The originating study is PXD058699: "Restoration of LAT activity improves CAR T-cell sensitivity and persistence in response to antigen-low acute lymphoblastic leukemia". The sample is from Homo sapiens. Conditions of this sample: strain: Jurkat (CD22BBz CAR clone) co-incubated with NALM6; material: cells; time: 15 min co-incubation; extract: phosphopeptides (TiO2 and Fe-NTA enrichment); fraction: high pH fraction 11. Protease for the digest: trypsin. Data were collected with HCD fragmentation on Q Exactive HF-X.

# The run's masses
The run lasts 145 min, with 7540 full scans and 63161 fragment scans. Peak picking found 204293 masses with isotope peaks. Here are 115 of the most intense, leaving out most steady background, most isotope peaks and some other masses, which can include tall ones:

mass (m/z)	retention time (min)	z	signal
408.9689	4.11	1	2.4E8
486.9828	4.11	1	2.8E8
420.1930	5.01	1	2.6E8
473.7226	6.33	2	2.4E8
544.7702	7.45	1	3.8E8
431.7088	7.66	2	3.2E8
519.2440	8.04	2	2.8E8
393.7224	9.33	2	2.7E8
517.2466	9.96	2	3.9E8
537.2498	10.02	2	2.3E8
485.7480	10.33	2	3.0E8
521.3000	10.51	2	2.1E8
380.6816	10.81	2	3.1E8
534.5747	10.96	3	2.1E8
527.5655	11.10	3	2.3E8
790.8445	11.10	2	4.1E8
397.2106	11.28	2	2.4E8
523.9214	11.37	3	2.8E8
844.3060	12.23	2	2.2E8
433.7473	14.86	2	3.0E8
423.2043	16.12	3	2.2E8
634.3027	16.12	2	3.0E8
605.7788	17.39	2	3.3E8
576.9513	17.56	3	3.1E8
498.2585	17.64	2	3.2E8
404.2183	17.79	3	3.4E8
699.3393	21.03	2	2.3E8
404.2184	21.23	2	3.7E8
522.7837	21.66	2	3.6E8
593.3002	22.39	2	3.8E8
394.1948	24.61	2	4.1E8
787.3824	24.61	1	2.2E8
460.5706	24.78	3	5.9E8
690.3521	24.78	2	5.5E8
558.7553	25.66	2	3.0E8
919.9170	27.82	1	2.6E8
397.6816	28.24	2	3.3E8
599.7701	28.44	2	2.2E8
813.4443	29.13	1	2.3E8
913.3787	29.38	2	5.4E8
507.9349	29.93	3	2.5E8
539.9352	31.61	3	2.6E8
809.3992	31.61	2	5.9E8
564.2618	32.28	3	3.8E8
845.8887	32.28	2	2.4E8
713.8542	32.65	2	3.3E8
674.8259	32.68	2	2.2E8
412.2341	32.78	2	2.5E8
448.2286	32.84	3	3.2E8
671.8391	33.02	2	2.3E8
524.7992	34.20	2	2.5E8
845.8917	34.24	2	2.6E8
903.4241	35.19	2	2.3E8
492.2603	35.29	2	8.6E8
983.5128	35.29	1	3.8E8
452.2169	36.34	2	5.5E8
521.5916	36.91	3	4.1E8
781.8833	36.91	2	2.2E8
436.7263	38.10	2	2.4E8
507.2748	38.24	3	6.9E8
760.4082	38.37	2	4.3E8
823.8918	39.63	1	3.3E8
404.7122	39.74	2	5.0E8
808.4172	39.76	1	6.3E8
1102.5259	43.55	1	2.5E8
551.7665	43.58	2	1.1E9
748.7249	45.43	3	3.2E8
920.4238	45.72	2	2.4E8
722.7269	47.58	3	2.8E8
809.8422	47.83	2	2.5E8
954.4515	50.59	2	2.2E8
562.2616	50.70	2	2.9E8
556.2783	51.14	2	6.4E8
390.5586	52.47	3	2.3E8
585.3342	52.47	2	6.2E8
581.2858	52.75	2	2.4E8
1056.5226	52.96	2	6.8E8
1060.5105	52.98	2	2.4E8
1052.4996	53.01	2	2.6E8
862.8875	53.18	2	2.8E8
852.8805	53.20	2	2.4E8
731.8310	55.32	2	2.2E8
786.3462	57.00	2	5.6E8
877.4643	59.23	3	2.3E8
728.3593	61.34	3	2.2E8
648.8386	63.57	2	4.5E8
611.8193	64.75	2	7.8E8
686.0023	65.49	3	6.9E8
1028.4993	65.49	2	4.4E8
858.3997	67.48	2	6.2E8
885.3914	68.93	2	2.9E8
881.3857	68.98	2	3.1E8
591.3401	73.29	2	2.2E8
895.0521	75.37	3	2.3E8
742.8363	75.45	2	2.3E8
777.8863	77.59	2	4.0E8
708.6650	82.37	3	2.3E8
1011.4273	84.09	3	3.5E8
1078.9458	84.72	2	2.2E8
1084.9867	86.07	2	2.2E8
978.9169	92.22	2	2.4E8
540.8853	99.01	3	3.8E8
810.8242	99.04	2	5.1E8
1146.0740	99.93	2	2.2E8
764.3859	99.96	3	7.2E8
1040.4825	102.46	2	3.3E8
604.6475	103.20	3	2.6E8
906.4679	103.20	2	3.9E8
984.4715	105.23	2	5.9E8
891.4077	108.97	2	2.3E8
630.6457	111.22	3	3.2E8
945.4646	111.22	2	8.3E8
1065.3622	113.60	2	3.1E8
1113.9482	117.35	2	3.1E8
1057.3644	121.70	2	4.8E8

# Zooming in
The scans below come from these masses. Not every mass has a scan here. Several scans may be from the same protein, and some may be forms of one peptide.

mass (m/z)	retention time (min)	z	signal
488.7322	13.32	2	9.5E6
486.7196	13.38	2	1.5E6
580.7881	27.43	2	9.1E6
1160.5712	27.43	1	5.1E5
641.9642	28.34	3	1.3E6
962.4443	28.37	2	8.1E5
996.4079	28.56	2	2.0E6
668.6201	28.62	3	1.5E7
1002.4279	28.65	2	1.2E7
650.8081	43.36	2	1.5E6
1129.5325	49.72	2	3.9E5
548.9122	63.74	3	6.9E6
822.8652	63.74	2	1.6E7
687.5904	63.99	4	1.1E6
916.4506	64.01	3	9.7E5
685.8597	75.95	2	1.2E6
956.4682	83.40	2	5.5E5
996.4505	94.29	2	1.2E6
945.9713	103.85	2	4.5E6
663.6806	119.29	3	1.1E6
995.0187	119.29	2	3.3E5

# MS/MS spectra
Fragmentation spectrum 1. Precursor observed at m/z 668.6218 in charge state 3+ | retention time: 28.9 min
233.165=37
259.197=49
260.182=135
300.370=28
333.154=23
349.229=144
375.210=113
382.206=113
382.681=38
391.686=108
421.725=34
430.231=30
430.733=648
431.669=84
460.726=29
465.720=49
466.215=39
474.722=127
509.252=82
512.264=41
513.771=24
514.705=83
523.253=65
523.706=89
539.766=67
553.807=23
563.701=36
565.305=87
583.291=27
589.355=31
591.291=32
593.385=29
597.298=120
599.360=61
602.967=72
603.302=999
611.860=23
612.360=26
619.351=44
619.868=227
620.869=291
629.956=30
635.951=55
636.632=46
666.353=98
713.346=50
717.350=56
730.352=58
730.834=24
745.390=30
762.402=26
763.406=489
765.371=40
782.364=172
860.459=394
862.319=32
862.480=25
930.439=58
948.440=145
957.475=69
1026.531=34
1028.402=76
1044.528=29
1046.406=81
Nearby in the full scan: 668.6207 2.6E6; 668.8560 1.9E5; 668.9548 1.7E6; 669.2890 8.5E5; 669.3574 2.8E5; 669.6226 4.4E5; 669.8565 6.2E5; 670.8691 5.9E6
Sequence: R[+6.0201]PDHSGGS[+79.9663]PS[+79.9663]PPTSEPAR[+6.0201] (95%)
Peaks accounted for: y3 = 349.23; y5 = 565.31; y6 = 666.35; y7 = 763.41; y7^2 = 382.21; y8 = 860.46; y8^2 = 430.73; b2 = 260.18; b3 = 375.21; b4 = 512.26; b7 = 713.35; y7-18 = 745.39; y8-18^2 = 421.73; y10-98 = 1026.53; y10-98^2 = 513.77; b8-98 = 782.36; b8-98^2 = 391.69; b8-18^2 = 431.67; b10-18^2 = 563.70

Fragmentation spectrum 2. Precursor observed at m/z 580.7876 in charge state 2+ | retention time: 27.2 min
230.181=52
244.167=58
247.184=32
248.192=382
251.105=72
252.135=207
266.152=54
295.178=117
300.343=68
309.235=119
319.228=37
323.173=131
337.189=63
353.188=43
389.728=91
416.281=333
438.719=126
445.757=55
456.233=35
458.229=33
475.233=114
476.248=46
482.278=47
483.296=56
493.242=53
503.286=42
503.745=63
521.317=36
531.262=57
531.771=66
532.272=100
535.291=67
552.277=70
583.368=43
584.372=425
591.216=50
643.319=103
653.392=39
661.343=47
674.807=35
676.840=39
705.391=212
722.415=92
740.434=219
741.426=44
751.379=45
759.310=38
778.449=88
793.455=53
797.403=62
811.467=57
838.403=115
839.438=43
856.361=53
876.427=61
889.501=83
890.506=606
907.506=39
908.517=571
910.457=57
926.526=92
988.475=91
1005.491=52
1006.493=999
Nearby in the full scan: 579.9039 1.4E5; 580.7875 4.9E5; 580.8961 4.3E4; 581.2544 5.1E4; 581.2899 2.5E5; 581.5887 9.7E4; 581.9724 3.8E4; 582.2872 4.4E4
Sequence: GPPASS[+79.9663]PAPAPK[+4.0251] (90%); GPPAS[+79.9663]SPAPAPK[+4.0251] (5%)
Localization is not certain.
Fragments explained for the leading candidate: y2 = 248.19; y3 = 319.23; y4 = 416.28; y6 = 584.37; y8 = 838.40; y10 = 1006.49; y10^2 = 503.75; y11^2 = 552.28; b3 = 252.14; b4 = 323.17; y2-18 = 230.18; y7-98 = 653.39; y9-98 = 811.47; y10-98 = 908.52; y10-18 = 988.48; y11-98^2 = 503.29; a4 = 295.18; internal PPA = 266.15; internal PAPA = 337.19; internal PASS[+79.9663]PA = 591.22

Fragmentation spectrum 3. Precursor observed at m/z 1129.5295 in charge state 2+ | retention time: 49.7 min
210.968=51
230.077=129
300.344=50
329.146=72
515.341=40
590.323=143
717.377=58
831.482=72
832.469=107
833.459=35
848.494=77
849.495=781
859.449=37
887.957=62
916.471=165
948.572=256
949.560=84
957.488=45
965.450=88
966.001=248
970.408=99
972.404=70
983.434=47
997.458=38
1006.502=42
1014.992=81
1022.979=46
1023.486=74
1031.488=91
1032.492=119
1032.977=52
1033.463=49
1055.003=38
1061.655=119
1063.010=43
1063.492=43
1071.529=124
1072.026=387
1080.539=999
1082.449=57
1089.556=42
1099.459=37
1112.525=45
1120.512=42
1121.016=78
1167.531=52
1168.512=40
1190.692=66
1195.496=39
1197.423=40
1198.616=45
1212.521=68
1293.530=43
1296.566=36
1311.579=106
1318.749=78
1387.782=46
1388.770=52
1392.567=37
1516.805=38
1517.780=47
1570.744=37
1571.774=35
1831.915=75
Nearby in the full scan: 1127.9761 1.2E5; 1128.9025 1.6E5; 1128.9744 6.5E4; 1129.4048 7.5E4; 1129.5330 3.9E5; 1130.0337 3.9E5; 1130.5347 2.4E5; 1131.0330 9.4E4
Sequence: NDVGGGGSES[+79.9663]QELVPR[+6.0201]PGGNNK[+4.0251] (80%); NDVGGGGS[+79.9663]ESQELVPR[+6.0201]PGGNNK[+4.0251] (20%)
Localization is not certain.
Fragments explained for the leading candidate: y6 = 590.32; y8 = 849.50; y9 = 948.57; y10 = 1061.66; y11 = 1190.69; y12 = 1318.75; y19^2 = 965.45; y20^2 = 1014.99; b2 = 230.08; b3 = 329.15; b12 = 1197.42; b20^2 = 997.46; y8-17 = 832.47; y13-98 = 1387.78; y14-98 = 1516.81; y17-98^2 = 859.45; y18-98^2 = 887.96; y19-98 = 1831.92; y19-98^2 = 916.47; y20-98^2 = 966.00; y21-18^2 = 1063.49; b13-98 = 1212.52; b14-98 = 1311.58; b16-98 = 1570.74; parent-98^2 = 1080.54; parent-18^2 = 1120.51; parent-17^2 = 1121.02

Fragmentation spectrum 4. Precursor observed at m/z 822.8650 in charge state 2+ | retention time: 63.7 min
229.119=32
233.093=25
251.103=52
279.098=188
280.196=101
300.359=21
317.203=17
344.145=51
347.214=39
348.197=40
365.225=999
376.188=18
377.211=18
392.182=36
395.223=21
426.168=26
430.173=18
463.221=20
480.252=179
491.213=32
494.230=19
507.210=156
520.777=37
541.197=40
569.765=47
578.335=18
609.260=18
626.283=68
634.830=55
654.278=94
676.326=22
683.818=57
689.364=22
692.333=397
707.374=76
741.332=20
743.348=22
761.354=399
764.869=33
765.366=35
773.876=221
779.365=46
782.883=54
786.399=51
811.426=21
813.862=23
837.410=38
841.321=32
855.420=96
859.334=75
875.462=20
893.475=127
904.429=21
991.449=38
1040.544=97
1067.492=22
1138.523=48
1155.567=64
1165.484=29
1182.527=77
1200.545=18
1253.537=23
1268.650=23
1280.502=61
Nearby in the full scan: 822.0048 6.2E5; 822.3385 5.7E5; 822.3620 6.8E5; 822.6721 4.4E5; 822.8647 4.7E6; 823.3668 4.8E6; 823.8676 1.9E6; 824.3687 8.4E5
Sequence: YDLDFK[+4.0251]S[+79.9663]PDDPSR[+6.0201] (99%)
Peaks accounted for: y3 = 365.23; y4 = 480.25; y6 = 692.33; y7 = 859.33; y7^2 = 430.17; y8 = 991.45; y9 = 1138.52; y9^2 = 569.77; y10 = 1253.54; y11^2 = 683.82; y12^2 = 741.33; b2 = 279.10; b3 = 392.18; b4 = 507.21; b5 = 654.28; b6 = 786.40; b9 = 1165.48; b10 = 1280.50; y3-18 = 347.21; y3-17 = 348.20; y4-17 = 463.22; y7-98 = 761.35; y7-18 = 841.32; y8-98 = 893.48; y9-98 = 1040.54; y9-98^2 = 520.78; y10-98 = 1155.57; y11-98 = 1268.65; y11-98^2 = 634.83; b7-98 = 855.42; b9-98 = 1067.49; b10-98 = 1182.53; a2 = 251.10; a5 = 626.28; parent-98^2 = 773.88; parent-18^2 = 813.86; internal DL = 229.12; internal FK[+4.0251] = 280.20; internal DLD = 344.15; internal LDF = 376.19; internal DFK[+4.0251] = 395.22; internal DLDF = 491.21

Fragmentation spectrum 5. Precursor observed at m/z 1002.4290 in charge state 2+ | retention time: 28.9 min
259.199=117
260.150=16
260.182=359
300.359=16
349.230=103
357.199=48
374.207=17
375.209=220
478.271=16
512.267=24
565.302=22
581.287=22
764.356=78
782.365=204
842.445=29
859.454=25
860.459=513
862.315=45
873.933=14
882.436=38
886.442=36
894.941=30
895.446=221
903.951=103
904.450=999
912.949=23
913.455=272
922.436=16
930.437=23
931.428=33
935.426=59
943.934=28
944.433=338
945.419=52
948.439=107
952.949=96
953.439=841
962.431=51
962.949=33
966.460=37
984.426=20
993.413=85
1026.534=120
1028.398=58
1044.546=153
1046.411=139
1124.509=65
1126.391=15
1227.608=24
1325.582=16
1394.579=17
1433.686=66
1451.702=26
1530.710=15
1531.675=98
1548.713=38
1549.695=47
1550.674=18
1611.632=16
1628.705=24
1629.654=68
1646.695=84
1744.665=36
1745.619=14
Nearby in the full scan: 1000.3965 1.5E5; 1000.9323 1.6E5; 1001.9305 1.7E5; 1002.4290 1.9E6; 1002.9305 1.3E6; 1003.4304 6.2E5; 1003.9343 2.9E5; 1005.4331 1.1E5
The same neutral mass as scan 1, in a different charge state and at about the same time. A modification may sit on another residue here, which would move the fragments between the two sites. Recurring here: that scan's b2, b3, b4, y3, y5 and y8.
Sequence: R[+6.0201]PDHS[+79.9663]GGSPS[+79.9663]PPTSEPAR[+6.0201] (90%)
Peaks accounted for: y3 = 349.23; y4 = 478.27; y5 = 565.30; y8 = 860.46; y10 = 1124.51; y13 = 1325.58; y15 = 1629.65; y16 = 1744.67; b2 = 260.18; b3 = 375.21; b4 = 512.27; y8-18 = 842.45; y10-98 = 1026.53; y13-98 = 1227.61; y15-98 = 1531.68; y15-18 = 1611.63; y16-98 = 1646.70; b3-18 = 357.20; b5-98 = 581.29; b8-98 = 782.37; b10-98 = 1046.41; b10-18 = 1126.39; parent-98^2 = 953.44; parent-18^2 = 993.41

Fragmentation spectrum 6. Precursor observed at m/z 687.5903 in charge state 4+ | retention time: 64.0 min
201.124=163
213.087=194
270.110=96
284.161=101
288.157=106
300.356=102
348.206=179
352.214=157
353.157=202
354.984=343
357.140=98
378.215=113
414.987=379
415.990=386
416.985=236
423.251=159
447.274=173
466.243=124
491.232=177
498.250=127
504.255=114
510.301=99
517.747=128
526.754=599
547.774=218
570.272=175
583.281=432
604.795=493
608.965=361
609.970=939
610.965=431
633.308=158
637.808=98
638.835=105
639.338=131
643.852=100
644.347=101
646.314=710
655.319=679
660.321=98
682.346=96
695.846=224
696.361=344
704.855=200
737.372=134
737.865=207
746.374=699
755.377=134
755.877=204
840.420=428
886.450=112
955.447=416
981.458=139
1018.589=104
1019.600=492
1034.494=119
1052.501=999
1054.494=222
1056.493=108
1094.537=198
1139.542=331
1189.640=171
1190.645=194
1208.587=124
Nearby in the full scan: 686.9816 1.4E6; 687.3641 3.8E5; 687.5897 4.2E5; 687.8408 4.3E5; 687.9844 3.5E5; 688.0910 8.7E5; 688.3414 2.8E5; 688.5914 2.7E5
Sequence: TNHIGHTGYLNTVTVSPDGSLC[+57.0215]ASGGK[+4.0251] (99%)
Peaks accounted for: y4 = 352.21; y5 = 423.25; y6 = 583.28; y7 = 696.36; y9 = 840.42; y10 = 955.45; y11 = 1052.50; y11^2 = 526.75; y12 = 1139.54; y12^2 = 570.27; b3 = 353.16; b4 = 466.24; b6 = 660.32; b9 = 981.46; b9^2 = 491.23; b10 = 1094.54; b10^2 = 547.77; b11 = 1208.59; b11^2 = 604.80; b12^2 = 655.32; b13^2 = 704.86; b14^2 = 755.38; y11-18 = 1034.49; y11-18^2 = 517.75; b12-18^2 = 646.31; b13-18^2 = 695.85; b14-18^2 = 746.37; internal TV = 201.12; internal PD = 213.09; internal PDG = 270.11; internal VSP = 284.16; internal TVS = 288.16; internal SPDG = 357.14; b14^2 M+1 = 755.88

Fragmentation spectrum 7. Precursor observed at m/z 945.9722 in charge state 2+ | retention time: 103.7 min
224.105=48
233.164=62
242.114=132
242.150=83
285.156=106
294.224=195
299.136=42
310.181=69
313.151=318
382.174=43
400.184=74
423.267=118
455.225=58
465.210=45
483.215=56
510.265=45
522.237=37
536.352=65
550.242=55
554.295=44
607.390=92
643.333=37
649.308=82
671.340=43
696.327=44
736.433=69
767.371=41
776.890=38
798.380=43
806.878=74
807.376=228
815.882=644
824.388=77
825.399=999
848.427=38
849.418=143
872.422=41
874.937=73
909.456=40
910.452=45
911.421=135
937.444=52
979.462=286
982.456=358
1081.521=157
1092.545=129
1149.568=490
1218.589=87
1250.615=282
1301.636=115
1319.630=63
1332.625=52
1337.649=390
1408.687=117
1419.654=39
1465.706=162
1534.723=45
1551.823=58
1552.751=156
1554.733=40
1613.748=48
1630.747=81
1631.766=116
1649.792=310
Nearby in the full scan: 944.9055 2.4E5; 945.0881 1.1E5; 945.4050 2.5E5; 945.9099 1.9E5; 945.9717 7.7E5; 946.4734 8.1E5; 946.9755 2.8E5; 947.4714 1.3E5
Sequence: AAVPSGASTGIY[+79.9663]EALELR[+6.0201] (99%)
Peaks accounted for: y2 = 294.22; y3 = 423.27; y4 = 536.35; y5 = 607.39; y6 = 736.43; y7 = 979.46; y8 = 1092.55; y9 = 1149.57; y10 = 1250.62; y11 = 1337.65; y12 = 1408.69; y13 = 1465.71; y14 = 1552.75; y15 = 1649.79; y15^2 = 825.40; y16^2 = 874.94; y17^2 = 910.45; b3 = 242.15; b7 = 554.30; y11-18 = 1319.63; y12-17^2 = 696.33; y14-18 = 1534.72; internal PSG-18 = 224.11; internal PSG = 242.11; internal PSGA = 313.15; internal PSGAS = 400.18

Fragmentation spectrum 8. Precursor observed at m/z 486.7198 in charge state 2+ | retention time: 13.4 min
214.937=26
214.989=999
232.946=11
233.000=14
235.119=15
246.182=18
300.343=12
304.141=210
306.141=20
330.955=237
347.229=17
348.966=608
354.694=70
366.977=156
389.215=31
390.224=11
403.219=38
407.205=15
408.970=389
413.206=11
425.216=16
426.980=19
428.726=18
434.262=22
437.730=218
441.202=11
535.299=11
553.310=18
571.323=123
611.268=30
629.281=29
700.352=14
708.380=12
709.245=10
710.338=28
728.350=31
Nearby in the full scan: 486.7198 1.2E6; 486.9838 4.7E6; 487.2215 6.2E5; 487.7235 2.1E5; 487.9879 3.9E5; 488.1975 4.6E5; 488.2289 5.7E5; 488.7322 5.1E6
Sequence: S[+79.9663]PHHSTVK (99%)
Peaks accounted for: y2 = 246.18; y3 = 347.23; y4 = 434.26; y5 = 571.32; y6 = 708.38; y6^2 = 354.69; y7^2 = 403.22; y5-18 = 553.31; b3-98 = 304.14; b4-98 = 441.20; b6-98 = 629.28; b6-18 = 709.25; b7-98 = 728.35; parent-98^2 = 437.73; internal HSTV = 425.22

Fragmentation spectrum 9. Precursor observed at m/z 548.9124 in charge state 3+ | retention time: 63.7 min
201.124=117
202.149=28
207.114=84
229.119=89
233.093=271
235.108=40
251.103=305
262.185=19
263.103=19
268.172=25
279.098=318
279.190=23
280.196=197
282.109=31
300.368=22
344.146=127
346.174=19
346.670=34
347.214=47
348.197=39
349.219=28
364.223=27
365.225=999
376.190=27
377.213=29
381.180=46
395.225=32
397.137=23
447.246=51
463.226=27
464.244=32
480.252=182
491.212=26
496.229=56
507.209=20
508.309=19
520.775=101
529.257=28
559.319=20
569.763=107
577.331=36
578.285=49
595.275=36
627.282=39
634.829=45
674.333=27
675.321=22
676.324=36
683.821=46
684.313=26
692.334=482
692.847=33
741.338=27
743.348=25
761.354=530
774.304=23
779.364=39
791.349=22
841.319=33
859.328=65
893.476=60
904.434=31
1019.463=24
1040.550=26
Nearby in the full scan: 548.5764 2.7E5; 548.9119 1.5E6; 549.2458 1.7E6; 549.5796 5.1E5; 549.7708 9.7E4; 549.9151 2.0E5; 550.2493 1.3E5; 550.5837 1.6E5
Same neutral mass as scan 4, in a different charge state and at about the same time. The peaks in common include that scan's b4, y3, y4, y6, y7, y9^2, y11^2 and y12^2.
Sequence: YDLDFK[+4.0251]S[+79.9663]PDDPSR[+6.0201] (99%)
Peaks accounted for: y2 = 268.17; y3 = 365.23; y4 = 480.25; y5 = 595.28; y6 = 692.33; y6^2 = 346.67; y7 = 859.33; y8^2 = 496.23; y9^2 = 569.76; y10^2 = 627.28; y11^2 = 683.82; y12^2 = 741.34; b2 = 279.10; b4 = 507.21; y3-18 = 347.21; y3-17 = 348.20; y4-17 = 463.23; y7-98 = 761.35; y7-18 = 841.32; y7-98^2 = 381.18; y8-98 = 893.48; y9-98 = 1040.55; y9-98^2 = 520.78; y10-98^2 = 578.29; y11-98^2 = 634.83; a2 = 251.10; internal DL-28 = 201.12; internal DL = 229.12; internal DF-28 = 235.11; internal DF = 263.10; internal FK[+4.0251] = 280.20; internal DLD = 344.15; internal LDF = 376.19; internal DFK[+4.0251] = 395.23; internal DLDF = 491.21; internal LDFK[+4.0251] = 508.31

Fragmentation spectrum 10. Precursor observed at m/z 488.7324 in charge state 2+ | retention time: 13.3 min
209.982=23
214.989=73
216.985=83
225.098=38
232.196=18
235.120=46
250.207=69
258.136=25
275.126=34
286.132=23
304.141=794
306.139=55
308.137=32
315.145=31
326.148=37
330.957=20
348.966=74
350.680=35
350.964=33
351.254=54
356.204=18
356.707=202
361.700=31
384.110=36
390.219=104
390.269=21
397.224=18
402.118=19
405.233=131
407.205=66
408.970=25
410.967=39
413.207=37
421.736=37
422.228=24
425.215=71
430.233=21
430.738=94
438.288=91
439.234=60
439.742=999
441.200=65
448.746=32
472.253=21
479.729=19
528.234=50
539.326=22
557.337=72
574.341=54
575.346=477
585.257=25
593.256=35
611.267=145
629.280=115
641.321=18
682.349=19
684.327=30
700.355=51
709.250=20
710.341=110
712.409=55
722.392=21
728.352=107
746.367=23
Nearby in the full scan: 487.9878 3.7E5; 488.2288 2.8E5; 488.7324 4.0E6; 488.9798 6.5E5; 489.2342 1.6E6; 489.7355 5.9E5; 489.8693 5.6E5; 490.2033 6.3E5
Compared with scan 8, the neutral mass is about 4.03 Da heavier. Moved by the same mass: that scan's y2 to 250.21, y3 to 351.25, y4 to 438.29, y5 to 575.35, y6 to 712.41.
Sequence: S[+79.9663]PHHSTVK[+4.0251] (99%)
Peaks accounted for: y2 = 250.21; y3 = 351.25; y4 = 438.29; y5 = 575.35; y6 = 712.41; y6^2 = 356.71; y7^2 = 405.23; b3 = 402.12; y2-18 = 232.20; y5-18 = 557.34; b3-98 = 304.14; b3-18 = 384.11; b4-98 = 441.20; b5-98 = 528.23; b6-98 = 629.28; b6-18 = 709.25; b6-98^2 = 315.15; b7-98 = 728.35; parent-98^2 = 439.74; parent-18^2 = 479.73; internal HS = 225.10; internal PH = 235.12; internal HH = 275.13; internal HST-18 = 308.14; internal HST = 326.15; internal HSTV = 425.22

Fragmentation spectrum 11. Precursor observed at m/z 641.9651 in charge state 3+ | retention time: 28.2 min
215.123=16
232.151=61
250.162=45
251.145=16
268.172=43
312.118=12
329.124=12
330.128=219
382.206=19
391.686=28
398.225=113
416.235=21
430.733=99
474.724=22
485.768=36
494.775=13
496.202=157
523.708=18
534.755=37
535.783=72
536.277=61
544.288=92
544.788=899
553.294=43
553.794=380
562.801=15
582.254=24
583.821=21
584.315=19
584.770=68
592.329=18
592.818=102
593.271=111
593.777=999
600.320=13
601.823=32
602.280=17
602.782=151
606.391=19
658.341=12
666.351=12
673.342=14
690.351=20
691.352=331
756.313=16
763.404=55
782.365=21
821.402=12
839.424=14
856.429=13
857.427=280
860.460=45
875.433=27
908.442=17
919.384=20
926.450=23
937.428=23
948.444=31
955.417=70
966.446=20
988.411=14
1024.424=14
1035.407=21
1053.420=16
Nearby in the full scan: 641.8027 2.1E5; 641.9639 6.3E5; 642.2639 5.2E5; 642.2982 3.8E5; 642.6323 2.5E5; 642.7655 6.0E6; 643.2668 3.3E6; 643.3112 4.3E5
Sequence: R[+6.0201]PDHSGGS[+79.9663]PSPPTSEPAR[+6.0201] (50%); R[+6.0201]PDHS[+79.9663]GGSPSPPTSEPAR[+6.0201] (5%)
Localization is not certain.
Fragments explained for the leading candidate: y6 = 666.35; y7 = 763.40; y7^2 = 382.21; y8 = 860.46; y8^2 = 430.73; b8-98 = 782.37; b8-98^2 = 391.69; b10-98 = 966.45; b10-18^2 = 523.71

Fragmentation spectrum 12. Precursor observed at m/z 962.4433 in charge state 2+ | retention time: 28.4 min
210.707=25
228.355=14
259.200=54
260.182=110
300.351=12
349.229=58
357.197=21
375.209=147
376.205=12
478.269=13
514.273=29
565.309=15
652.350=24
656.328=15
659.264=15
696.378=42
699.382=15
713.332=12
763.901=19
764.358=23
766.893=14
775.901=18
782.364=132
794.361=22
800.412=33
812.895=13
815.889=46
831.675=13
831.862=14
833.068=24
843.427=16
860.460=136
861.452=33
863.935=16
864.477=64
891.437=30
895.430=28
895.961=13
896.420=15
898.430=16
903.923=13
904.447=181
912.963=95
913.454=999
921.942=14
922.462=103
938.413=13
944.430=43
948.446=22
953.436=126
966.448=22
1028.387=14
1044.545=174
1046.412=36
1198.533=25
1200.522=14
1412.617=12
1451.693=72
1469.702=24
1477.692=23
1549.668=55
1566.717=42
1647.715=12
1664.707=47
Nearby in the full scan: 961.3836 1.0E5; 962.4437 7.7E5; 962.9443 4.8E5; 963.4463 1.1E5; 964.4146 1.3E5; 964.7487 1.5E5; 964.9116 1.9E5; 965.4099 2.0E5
Against scan 5, the neutral mass is about 79.97 Da lighter. The peaks in common include that scan's b2, b3, y3, y4, y5 and y8. Moved by the same mass: scan 5's y10 to 1044.55, y15 to 1549.67, y16 to 1664.71.
Sequence: R[+6.0201]PDHSGGS[+79.9663]PSPPTSEPAR[+6.0201] (98%)
Peaks accounted for: y3 = 349.23; y4 = 478.27; y5 = 565.31; y8 = 860.46; y10 = 1044.55; y14 = 1412.62; y15 = 1549.67; y16 = 1664.71; b2 = 260.18; b3 = 375.21; b6 = 656.33; b7 = 713.33; y8-17 = 843.43; y15-98 = 1451.69; y16-98 = 1566.72; b3-18 = 357.20; b8-98 = 782.36; b10-98 = 966.45; b10-18 = 1046.41; b15-98 = 1477.69; parent-98^2 = 913.45; parent-18^2 = 953.44

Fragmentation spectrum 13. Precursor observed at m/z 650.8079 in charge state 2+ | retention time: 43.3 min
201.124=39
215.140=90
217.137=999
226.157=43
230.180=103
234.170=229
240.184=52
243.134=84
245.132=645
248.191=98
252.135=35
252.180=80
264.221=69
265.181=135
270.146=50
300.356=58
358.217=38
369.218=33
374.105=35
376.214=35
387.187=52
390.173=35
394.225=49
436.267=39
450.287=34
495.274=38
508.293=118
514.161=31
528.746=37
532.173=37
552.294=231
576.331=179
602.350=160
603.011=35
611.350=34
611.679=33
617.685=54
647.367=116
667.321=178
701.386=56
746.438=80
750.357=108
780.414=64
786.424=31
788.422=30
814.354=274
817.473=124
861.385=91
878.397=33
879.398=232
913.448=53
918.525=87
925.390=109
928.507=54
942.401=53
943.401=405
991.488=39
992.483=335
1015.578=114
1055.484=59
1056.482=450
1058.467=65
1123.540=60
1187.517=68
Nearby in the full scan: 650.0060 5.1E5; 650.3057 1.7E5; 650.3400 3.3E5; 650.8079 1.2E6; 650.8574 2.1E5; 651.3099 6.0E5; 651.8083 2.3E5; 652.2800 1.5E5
Sequence: LMIEM[+15.9949]DGTENK[+4.0251] (99%)
Peaks accounted for: y2 = 265.18; y3 = 394.23; y4 = 495.27; y5 = 552.29; y6 = 667.32; y7 = 814.35; y8 = 943.40; y9 = 1056.48; y9^2 = 528.75; y10 = 1187.52; b2 = 245.13; b3 = 358.22; y3-18 = 376.21; y7-64 = 750.36; y8-64 = 879.40; y8-18 = 925.39; y9-64 = 992.48; a2 = 217.14; internal IE-28 = 215.14; internal IE = 243.13; internal IEM[+15.9949] = 390.17

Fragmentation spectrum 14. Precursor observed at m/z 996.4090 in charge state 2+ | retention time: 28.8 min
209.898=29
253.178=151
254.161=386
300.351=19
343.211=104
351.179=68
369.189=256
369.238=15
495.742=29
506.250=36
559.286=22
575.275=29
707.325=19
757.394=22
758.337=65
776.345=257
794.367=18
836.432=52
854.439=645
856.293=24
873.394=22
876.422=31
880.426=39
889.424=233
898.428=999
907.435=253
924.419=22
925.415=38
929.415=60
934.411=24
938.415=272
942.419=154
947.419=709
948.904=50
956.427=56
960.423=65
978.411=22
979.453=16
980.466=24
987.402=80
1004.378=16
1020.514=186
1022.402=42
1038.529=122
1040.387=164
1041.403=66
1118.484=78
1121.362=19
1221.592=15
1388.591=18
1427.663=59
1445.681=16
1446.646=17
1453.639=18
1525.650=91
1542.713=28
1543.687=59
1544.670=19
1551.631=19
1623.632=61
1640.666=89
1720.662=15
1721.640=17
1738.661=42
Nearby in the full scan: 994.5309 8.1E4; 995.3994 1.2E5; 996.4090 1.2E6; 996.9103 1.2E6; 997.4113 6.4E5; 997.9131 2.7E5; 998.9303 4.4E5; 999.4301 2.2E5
Sequence: RPDHSGGS[+79.9663]PS[+79.9663]PPTSEPAR (65%); RPDHS[+79.9663]GGSPS[+79.9663]PPTSEPAR (30%)
Localization is not certain.
Fragments explained for the leading candidate: y3 = 343.21; y5 = 559.29; y7 = 757.39; y8 = 854.44; y10 = 1118.48; y15 = 1623.63; y16 = 1738.66; b2 = 254.16; b3 = 369.19; b4 = 506.25; b7 = 707.33; y8-18 = 836.43; y10-98 = 1020.51; y14-98 = 1388.59; y15-98 = 1525.65; y16-98 = 1640.67; y16-18 = 1720.66; y16-17 = 1721.64; b3-18 = 351.18; b5-18 = 575.28; b8-98 = 776.35; b9-98 = 873.39; b10-98 = 1040.39; b10-17 = 1121.36; b15-98 = 1551.63; parent-98^2 = 947.42; parent-18^2 = 987.40

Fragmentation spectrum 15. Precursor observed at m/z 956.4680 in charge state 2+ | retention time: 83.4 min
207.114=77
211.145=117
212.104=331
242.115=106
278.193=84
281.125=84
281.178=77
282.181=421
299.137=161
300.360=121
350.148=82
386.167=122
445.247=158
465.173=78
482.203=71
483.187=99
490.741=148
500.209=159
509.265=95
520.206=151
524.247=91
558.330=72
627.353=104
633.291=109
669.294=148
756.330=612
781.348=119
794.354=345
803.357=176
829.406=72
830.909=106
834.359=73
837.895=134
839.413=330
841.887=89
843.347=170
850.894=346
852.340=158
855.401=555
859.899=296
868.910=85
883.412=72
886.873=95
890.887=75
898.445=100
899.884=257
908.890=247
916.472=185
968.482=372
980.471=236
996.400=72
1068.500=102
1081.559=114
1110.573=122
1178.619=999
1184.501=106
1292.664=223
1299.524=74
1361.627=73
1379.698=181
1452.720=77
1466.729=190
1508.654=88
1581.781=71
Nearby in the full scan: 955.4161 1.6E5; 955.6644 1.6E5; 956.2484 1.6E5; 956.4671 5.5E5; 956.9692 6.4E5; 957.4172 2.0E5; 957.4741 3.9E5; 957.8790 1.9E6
Sequence: FSPNSSNPIIVSC[+57.0215]GWDK[+4.0251] (99%)
Peaks accounted for: y4 = 509.27; y5 = 669.29; y6 = 756.33; y7 = 855.40; y8 = 968.48; y9 = 1081.56; y10 = 1178.62; y11 = 1292.66; y12 = 1379.70; y13 = 1466.73; y15^2 = 839.41; y15-17^2 = 830.91; a2 = 207.11; internal SPN-18 = 281.13; internal SPN = 299.14; internal SPNS = 386.17; internal PNSSN = 500.21

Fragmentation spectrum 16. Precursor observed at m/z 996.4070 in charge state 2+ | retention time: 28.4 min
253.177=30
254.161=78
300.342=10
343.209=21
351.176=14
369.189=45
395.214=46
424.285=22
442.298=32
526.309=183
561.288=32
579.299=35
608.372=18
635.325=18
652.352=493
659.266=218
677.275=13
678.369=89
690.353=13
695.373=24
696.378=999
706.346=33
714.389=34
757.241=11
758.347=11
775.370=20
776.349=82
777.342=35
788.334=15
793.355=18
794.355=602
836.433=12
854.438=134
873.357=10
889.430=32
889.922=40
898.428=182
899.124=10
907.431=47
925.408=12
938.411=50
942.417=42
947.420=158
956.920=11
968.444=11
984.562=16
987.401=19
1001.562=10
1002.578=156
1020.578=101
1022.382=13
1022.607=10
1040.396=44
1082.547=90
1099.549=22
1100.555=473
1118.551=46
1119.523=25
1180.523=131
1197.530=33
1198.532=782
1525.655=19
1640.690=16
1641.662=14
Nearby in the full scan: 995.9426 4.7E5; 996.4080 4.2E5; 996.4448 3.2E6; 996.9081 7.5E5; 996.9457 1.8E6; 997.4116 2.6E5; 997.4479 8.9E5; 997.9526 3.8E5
Sequence: RPDHSGGS[+79.9663]PS[+79.9663]PPTSEPAR (45%); RPDHS[+79.9663]GGSPS[+79.9663]PPTSEPAR (40%)
Localization is not certain.
Fragments explained for the leading candidate: y3 = 343.21; y8 = 854.44; b2 = 254.16; b3 = 369.19; y8-18 = 836.43; y15-98 = 1525.66; y16-98 = 1640.69; b3-18 = 351.18; b8-98 = 776.35; b10-98 = 1040.40; parent-98^2 = 947.42; parent-18^2 = 987.40

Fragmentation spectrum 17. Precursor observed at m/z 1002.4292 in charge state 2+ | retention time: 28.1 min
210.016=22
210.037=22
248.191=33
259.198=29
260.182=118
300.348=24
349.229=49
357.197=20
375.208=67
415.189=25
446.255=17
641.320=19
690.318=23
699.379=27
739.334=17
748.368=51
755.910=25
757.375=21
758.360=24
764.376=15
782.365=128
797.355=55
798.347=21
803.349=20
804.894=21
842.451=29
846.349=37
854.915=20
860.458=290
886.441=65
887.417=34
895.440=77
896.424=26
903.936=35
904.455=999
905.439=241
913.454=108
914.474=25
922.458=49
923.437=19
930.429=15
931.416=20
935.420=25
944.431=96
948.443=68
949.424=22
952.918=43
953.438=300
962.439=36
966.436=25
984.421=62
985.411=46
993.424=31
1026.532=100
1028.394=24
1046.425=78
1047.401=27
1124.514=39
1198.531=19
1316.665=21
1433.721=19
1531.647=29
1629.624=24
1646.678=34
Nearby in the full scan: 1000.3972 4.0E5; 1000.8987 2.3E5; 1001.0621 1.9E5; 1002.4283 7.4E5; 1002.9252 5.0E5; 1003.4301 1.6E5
Same neutral mass as scan 1, in a different charge state. The peaks in common include scan 1's b2, b3, y3 and y8.
Sequence: R[+6.0201]PDHSGGS[+79.9663]PS[+79.9663]PPTSEPAR[+6.0201] (60%); R[+6.0201]PDHS[+79.9663]GGSPS[+79.9663]PPTSEPAR[+6.0201] (10%)
Localization is not certain.
Fragments explained for the leading candidate: y3 = 349.23; y8 = 860.46; y10 = 1124.51; y15 = 1629.62; b2 = 260.18; b3 = 375.21; y8-18 = 842.45; y10-98 = 1026.53; y15-98 = 1531.65; y16-98 = 1646.68; b3-18 = 357.20; b8-98 = 782.37; b10-98 = 1046.43; parent-98^2 = 953.44; parent-18^2 = 993.42

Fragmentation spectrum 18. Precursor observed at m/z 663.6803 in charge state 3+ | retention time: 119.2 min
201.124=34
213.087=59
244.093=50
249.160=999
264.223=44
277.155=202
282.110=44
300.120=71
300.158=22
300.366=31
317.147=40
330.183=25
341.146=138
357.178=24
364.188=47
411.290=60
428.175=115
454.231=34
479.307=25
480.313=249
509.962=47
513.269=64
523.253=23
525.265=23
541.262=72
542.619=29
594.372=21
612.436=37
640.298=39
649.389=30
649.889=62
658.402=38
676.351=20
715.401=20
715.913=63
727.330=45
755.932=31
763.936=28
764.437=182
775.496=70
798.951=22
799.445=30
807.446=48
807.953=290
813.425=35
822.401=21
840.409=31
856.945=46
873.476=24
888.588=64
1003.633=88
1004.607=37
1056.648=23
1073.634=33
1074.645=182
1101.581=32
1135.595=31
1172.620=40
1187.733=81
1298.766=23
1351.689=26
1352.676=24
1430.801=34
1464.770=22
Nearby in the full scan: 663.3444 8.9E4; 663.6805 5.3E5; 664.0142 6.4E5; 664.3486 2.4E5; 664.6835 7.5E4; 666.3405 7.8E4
Sequence: YISPDQLADLYK[+4.0251]S[+79.9663]FIK[+4.0251] (99%)
Peaks accounted for: y2 = 264.22; y3 = 411.29; y6 = 873.48; y8 = 1101.58; y9 = 1172.62; y13^2 = 813.43; y13^3 = 542.62; y14^2 = 856.95; b2 = 277.16; b3 = 364.19; y4-98 = 480.31; y5-98 = 612.44; y6-98 = 775.50; y7-98 = 888.59; y9-98 = 1074.65; y10-98 = 1187.73; y10-98^2 = 594.37; y11-98^2 = 658.40; y12-98 = 1430.80; y12-98^2 = 715.91; y13-98^2 = 764.44; y14-98^2 = 807.95; a2 = 249.16; internal IS = 201.12; internal PD = 213.09; internal DQ = 244.09; internal SPD-18 = 282.11; internal SPD = 300.12; internal LAD = 300.16; internal PDQ = 341.15; internal DQL = 357.18; internal SPDQ = 428.18; internal PDQL = 454.23; internal PDQLA = 525.27; internal PDQLAD = 640.30

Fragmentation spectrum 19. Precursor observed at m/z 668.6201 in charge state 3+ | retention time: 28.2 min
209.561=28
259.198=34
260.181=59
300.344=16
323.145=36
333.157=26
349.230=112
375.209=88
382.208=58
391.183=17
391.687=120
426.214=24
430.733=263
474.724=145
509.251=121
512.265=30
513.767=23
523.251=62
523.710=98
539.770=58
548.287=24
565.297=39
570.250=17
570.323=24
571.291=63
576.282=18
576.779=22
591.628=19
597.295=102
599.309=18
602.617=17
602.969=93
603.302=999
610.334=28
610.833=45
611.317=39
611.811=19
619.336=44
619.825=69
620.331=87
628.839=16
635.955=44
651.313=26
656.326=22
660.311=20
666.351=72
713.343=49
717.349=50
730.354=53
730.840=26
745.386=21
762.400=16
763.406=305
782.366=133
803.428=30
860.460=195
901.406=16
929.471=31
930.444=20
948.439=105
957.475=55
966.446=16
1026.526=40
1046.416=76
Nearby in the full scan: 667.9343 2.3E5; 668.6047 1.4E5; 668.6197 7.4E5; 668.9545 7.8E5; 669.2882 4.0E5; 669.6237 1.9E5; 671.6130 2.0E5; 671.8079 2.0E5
The same neutral mass as scan 5, at another charge. A modification may sit on another residue here, which would move the fragments between the two sites. Shared peaks include that scan's b2, b3, b4, y3, y5 and y8.
Sequence: R[+6.0201]PDHSGGS[+79.9663]PS[+79.9663]PPTSEPAR[+6.0201] (99%)
Peaks accounted for: y3 = 349.23; y5 = 565.30; y6 = 666.35; y7 = 763.41; y7^2 = 382.21; y8 = 860.46; y8^2 = 430.73; b2 = 260.18; b3 = 375.21; b4 = 512.27; b6 = 656.33; b7 = 713.34; y7-18 = 745.39; y9-98 = 929.47; y10-98 = 1026.53; y10-98^2 = 513.77; b8-98 = 782.37; b8-98^2 = 391.69; b10-98 = 1046.42; b10-98^2 = 523.71; parent-98^3 = 635.96

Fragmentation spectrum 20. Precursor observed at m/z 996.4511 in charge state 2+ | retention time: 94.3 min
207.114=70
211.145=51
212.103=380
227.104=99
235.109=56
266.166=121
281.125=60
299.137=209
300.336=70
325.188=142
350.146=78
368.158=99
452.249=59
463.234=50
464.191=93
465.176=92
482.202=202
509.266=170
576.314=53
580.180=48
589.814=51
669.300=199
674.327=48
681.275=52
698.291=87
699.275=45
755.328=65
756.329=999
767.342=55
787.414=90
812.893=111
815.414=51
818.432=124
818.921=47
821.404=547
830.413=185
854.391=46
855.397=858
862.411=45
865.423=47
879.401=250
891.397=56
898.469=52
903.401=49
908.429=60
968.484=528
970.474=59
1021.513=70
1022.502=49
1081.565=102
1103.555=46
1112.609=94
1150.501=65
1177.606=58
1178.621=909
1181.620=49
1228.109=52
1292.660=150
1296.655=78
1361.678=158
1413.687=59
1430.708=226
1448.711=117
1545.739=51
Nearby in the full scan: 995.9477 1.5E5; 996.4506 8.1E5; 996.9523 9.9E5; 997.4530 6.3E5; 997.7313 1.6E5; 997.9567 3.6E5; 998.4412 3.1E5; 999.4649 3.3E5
Against scan 15, this peptide measures about 79.97 Da heavier. The peaks in common include scan 15's y4, y5, y6, y7, y8, y9, y10 and y11. Shifted by that mass, divided by the ion's charge: scan 15's y15^2 to 879.40.
Sequence: FSPNSS[+79.9663]NPIIVSC[+57.0215]GWDK[+4.0251] (80%); FSPNS[+79.9663]SNPIIVSC[+57.0215]GWDK[+4.0251] (20%)
Localization is not certain.
Fragments explained for the leading candidate: y2 = 266.17; y3 = 452.25; y4 = 509.27; y5 = 669.30; y6 = 756.33; y7 = 855.40; y8 = 968.48; y9 = 1081.57; y10 = 1178.62; y10^2 = 589.81; y11 = 1292.66; y15^2 = 879.40; b2 = 235.11; y12-98 = 1361.68; y13-98 = 1448.71; y15-98^2 = 830.41; a2 = 207.11; internal PI = 211.15; internal PN = 212.10; internal SPN-18 = 281.13; internal SPN = 299.14; internal NPI = 325.19; internal PNSS[+79.9663]N = 580.18

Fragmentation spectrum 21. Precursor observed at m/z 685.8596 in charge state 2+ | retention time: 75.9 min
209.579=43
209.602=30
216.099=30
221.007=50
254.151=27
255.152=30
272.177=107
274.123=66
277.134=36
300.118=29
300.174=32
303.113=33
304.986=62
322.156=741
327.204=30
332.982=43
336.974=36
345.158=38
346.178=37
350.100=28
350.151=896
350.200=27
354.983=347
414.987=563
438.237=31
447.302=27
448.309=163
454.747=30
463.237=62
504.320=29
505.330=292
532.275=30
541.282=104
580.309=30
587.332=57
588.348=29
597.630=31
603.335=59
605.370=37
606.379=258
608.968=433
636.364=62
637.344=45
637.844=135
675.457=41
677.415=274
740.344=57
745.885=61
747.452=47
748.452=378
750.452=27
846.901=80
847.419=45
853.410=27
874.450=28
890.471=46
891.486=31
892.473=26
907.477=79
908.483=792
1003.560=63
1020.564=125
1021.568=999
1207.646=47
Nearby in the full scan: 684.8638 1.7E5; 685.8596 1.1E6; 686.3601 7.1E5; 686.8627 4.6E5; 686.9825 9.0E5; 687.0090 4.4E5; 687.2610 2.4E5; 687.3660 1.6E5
Sequence: YWLC[+57.0215]AATGPSIK[+4.0251] (99%)
Peaks accounted for: y4 = 448.31; y5 = 505.33; y6 = 606.38; y7 = 677.42; y8 = 748.45; y9 = 908.48; y9^2 = 454.75; y10 = 1021.57; y11 = 1207.65; b2 = 350.15; b3 = 463.24; y9-18 = 890.47; y10-18 = 1003.56; a2 = 322.16; internal WL-28 = 272.18; internal LC[+57.0215] = 274.12; internal WL = 300.17; internal C[+57.0215]AA = 303.11; internal LC[+57.0215]A = 345.16

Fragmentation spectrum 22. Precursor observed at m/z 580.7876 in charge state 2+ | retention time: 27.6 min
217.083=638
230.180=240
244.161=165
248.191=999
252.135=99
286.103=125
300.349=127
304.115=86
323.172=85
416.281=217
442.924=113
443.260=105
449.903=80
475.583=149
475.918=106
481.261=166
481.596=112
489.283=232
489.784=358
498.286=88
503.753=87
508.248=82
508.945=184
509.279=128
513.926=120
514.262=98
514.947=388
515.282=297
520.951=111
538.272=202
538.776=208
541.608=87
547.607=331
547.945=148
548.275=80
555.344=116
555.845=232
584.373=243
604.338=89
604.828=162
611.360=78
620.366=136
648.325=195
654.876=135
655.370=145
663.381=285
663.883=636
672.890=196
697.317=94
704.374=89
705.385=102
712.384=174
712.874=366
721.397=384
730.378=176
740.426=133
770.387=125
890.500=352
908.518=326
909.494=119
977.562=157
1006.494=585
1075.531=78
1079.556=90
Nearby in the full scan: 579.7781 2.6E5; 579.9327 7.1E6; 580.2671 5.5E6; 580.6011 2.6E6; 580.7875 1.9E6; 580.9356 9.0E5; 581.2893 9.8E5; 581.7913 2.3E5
Same precursor as scan 2 and at about the same time. Recurring here: scan 2's b3, b4, y2, y4, y6, y10 and y10^2.
Sequence: GPPASS[+79.9663]PAPAPK[+4.0251] (55%); GPPAS[+79.9663]SPAPAPK[+4.0251] (45%)
Localization is not certain.
Fragments explained for the leading candidate: y2 = 248.19; y4 = 416.28; y6 = 584.37; y10 = 1006.49; y10^2 = 503.75; b3 = 252.14; b4 = 323.17; y2-18 = 230.18; y8-98 = 740.43; y10-98 = 908.52

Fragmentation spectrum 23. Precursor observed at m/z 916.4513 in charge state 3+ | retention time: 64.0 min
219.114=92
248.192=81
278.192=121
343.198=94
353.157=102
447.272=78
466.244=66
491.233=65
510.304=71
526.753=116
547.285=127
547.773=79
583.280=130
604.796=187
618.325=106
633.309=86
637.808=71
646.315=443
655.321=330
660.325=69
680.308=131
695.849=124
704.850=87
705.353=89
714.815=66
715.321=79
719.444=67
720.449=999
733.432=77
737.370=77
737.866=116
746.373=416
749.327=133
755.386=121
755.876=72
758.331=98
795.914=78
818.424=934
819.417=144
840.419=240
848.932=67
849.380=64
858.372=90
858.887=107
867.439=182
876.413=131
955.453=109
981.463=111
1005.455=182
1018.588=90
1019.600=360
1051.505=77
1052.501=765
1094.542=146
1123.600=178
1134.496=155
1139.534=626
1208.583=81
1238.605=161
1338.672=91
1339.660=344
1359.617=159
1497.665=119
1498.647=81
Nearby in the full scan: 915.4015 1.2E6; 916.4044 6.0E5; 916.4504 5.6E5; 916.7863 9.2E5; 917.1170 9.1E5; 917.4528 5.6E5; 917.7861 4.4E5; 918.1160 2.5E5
Same neutral mass as scan 6, in a different charge state and at about the same time. Recurring here: scan 6's b13^2, b14^2, y6, y9, y10, y11, y11^2 and y12.
Sequence: TNHIGHTGYLNTVTVSPDGSLC[+57.0215]ASGGK[+4.0251] (99%)
Peaks accounted for: y6 = 583.28; y9 = 840.42; y10 = 955.45; y11 = 1052.50; y11^2 = 526.75; y12 = 1139.53; y13 = 1238.61; y14 = 1339.66; b3 = 353.16; b4 = 466.24; b6 = 660.33; b9 = 981.46; b9^2 = 491.23; b10 = 1094.54; b10^2 = 547.77; b11 = 1208.58; b11^2 = 604.80; b12^2 = 655.32; b13^2 = 704.85; b14^2 = 755.39; b12-18^2 = 646.32; b13-18^2 = 695.85; b14-18^2 = 746.37; b15-18^2 = 795.91; b13^2 M+1 = 705.35

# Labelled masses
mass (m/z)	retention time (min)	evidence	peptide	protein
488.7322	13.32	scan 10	S[+79.9663]PHHSTVK[+4.0251]	SNIP1
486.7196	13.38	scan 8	S[+79.9663]PHHSTVK	SNIP1
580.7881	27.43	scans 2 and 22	GPPASS[+79.9663]PAPAPK[+4.0251] (site uncertain)	ZYX
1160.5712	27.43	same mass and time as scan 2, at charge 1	GPPASS[+79.9663]PAPAPK[+4.0251] (site uncertain)	ZYX
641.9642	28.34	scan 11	R[+6.0201]PDHSGGS[+79.9663]PSPPTSEPAR[+6.0201] (only a guess)	SNIP1, if the peptide is right
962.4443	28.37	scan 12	R[+6.0201]PDHSGGS[+79.9663]PSPPTSEPAR[+6.0201]	SNIP1
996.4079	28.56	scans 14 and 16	RPDHSGGS[+79.9663]PS[+79.9663]PPTSEPAR (site uncertain)	SNIP1
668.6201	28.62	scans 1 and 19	R[+6.0201]PDHSGGS[+79.9663]PS[+79.9663]PPTSEPAR[+6.0201]	SNIP1
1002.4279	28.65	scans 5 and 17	R[+6.0201]PDHS[+79.9663]GGSPS[+79.9663]PPTSEPAR[+6.0201]	SNIP1
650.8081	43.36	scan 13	LMIEM[+15.9949]DGTENK[+4.0251]	ENO1
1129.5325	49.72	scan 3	NDVGGGGSES[+79.9663]QELVPR[+6.0201]PGGNNK[+4.0251] (site uncertain)	SNIP1
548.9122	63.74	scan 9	YDLDFK[+4.0251]S[+79.9663]PDDPSR[+6.0201]	ENO1
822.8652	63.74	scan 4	YDLDFK[+4.0251]S[+79.9663]PDDPSR[+6.0201]	ENO1
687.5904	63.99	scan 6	TNHIGHTGYLNTVTVSPDGSLC[+57.0215]ASGGK[+4.0251]	RACK1
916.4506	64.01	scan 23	TNHIGHTGYLNTVTVSPDGSLC[+57.0215]ASGGK[+4.0251]	RACK1
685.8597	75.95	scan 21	YWLC[+57.0215]AATGPSIK[+4.0251]	RACK1
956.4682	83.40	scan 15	FSPNSSNPIIVSC[+57.0215]GWDK[+4.0251]	RACK1
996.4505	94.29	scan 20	FSPNSS[+79.9663]NPIIVSC[+57.0215]GWDK[+4.0251] (site uncertain)	RACK1
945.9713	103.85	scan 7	AAVPSGASTGIY[+79.9663]EALELR[+6.0201]	ENO1 (or a close relative)
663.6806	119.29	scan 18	YISPDQLADLYK[+4.0251]S[+79.9663]FIK[+4.0251]	ENO1
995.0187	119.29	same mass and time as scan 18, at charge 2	YISPDQLADLYK[+4.0251]S[+79.9663]FIK[+4.0251]	ENO1

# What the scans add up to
- Scans 1, 3, 5, 8, 10, 12, 14, 16 and 19: 3 peptides of Smad nuclear-interacting protein 1 (SNIP1, Q8TAD8). These scans cover residues 45-62, 99-106 and 193-214 of its 396 residues. Scans 11 and 17 may belong here too.
- Scans 4, 7, 9, 13 and 18: 4 peptides of Alpha-enolase (ENO1, P06733). These scans cover residues 33-50, 93-103 and 257-285 of its 434 residues. 1 of the peptides could also come from a close relative.
- Scans 6, 15, 20, 21 and 23: 3 peptides of Small ribosomal subunit protein RACK1 (RACK1, P63244). These scans cover residues 156-172, 186-212 and 246-257 of its 317 residues.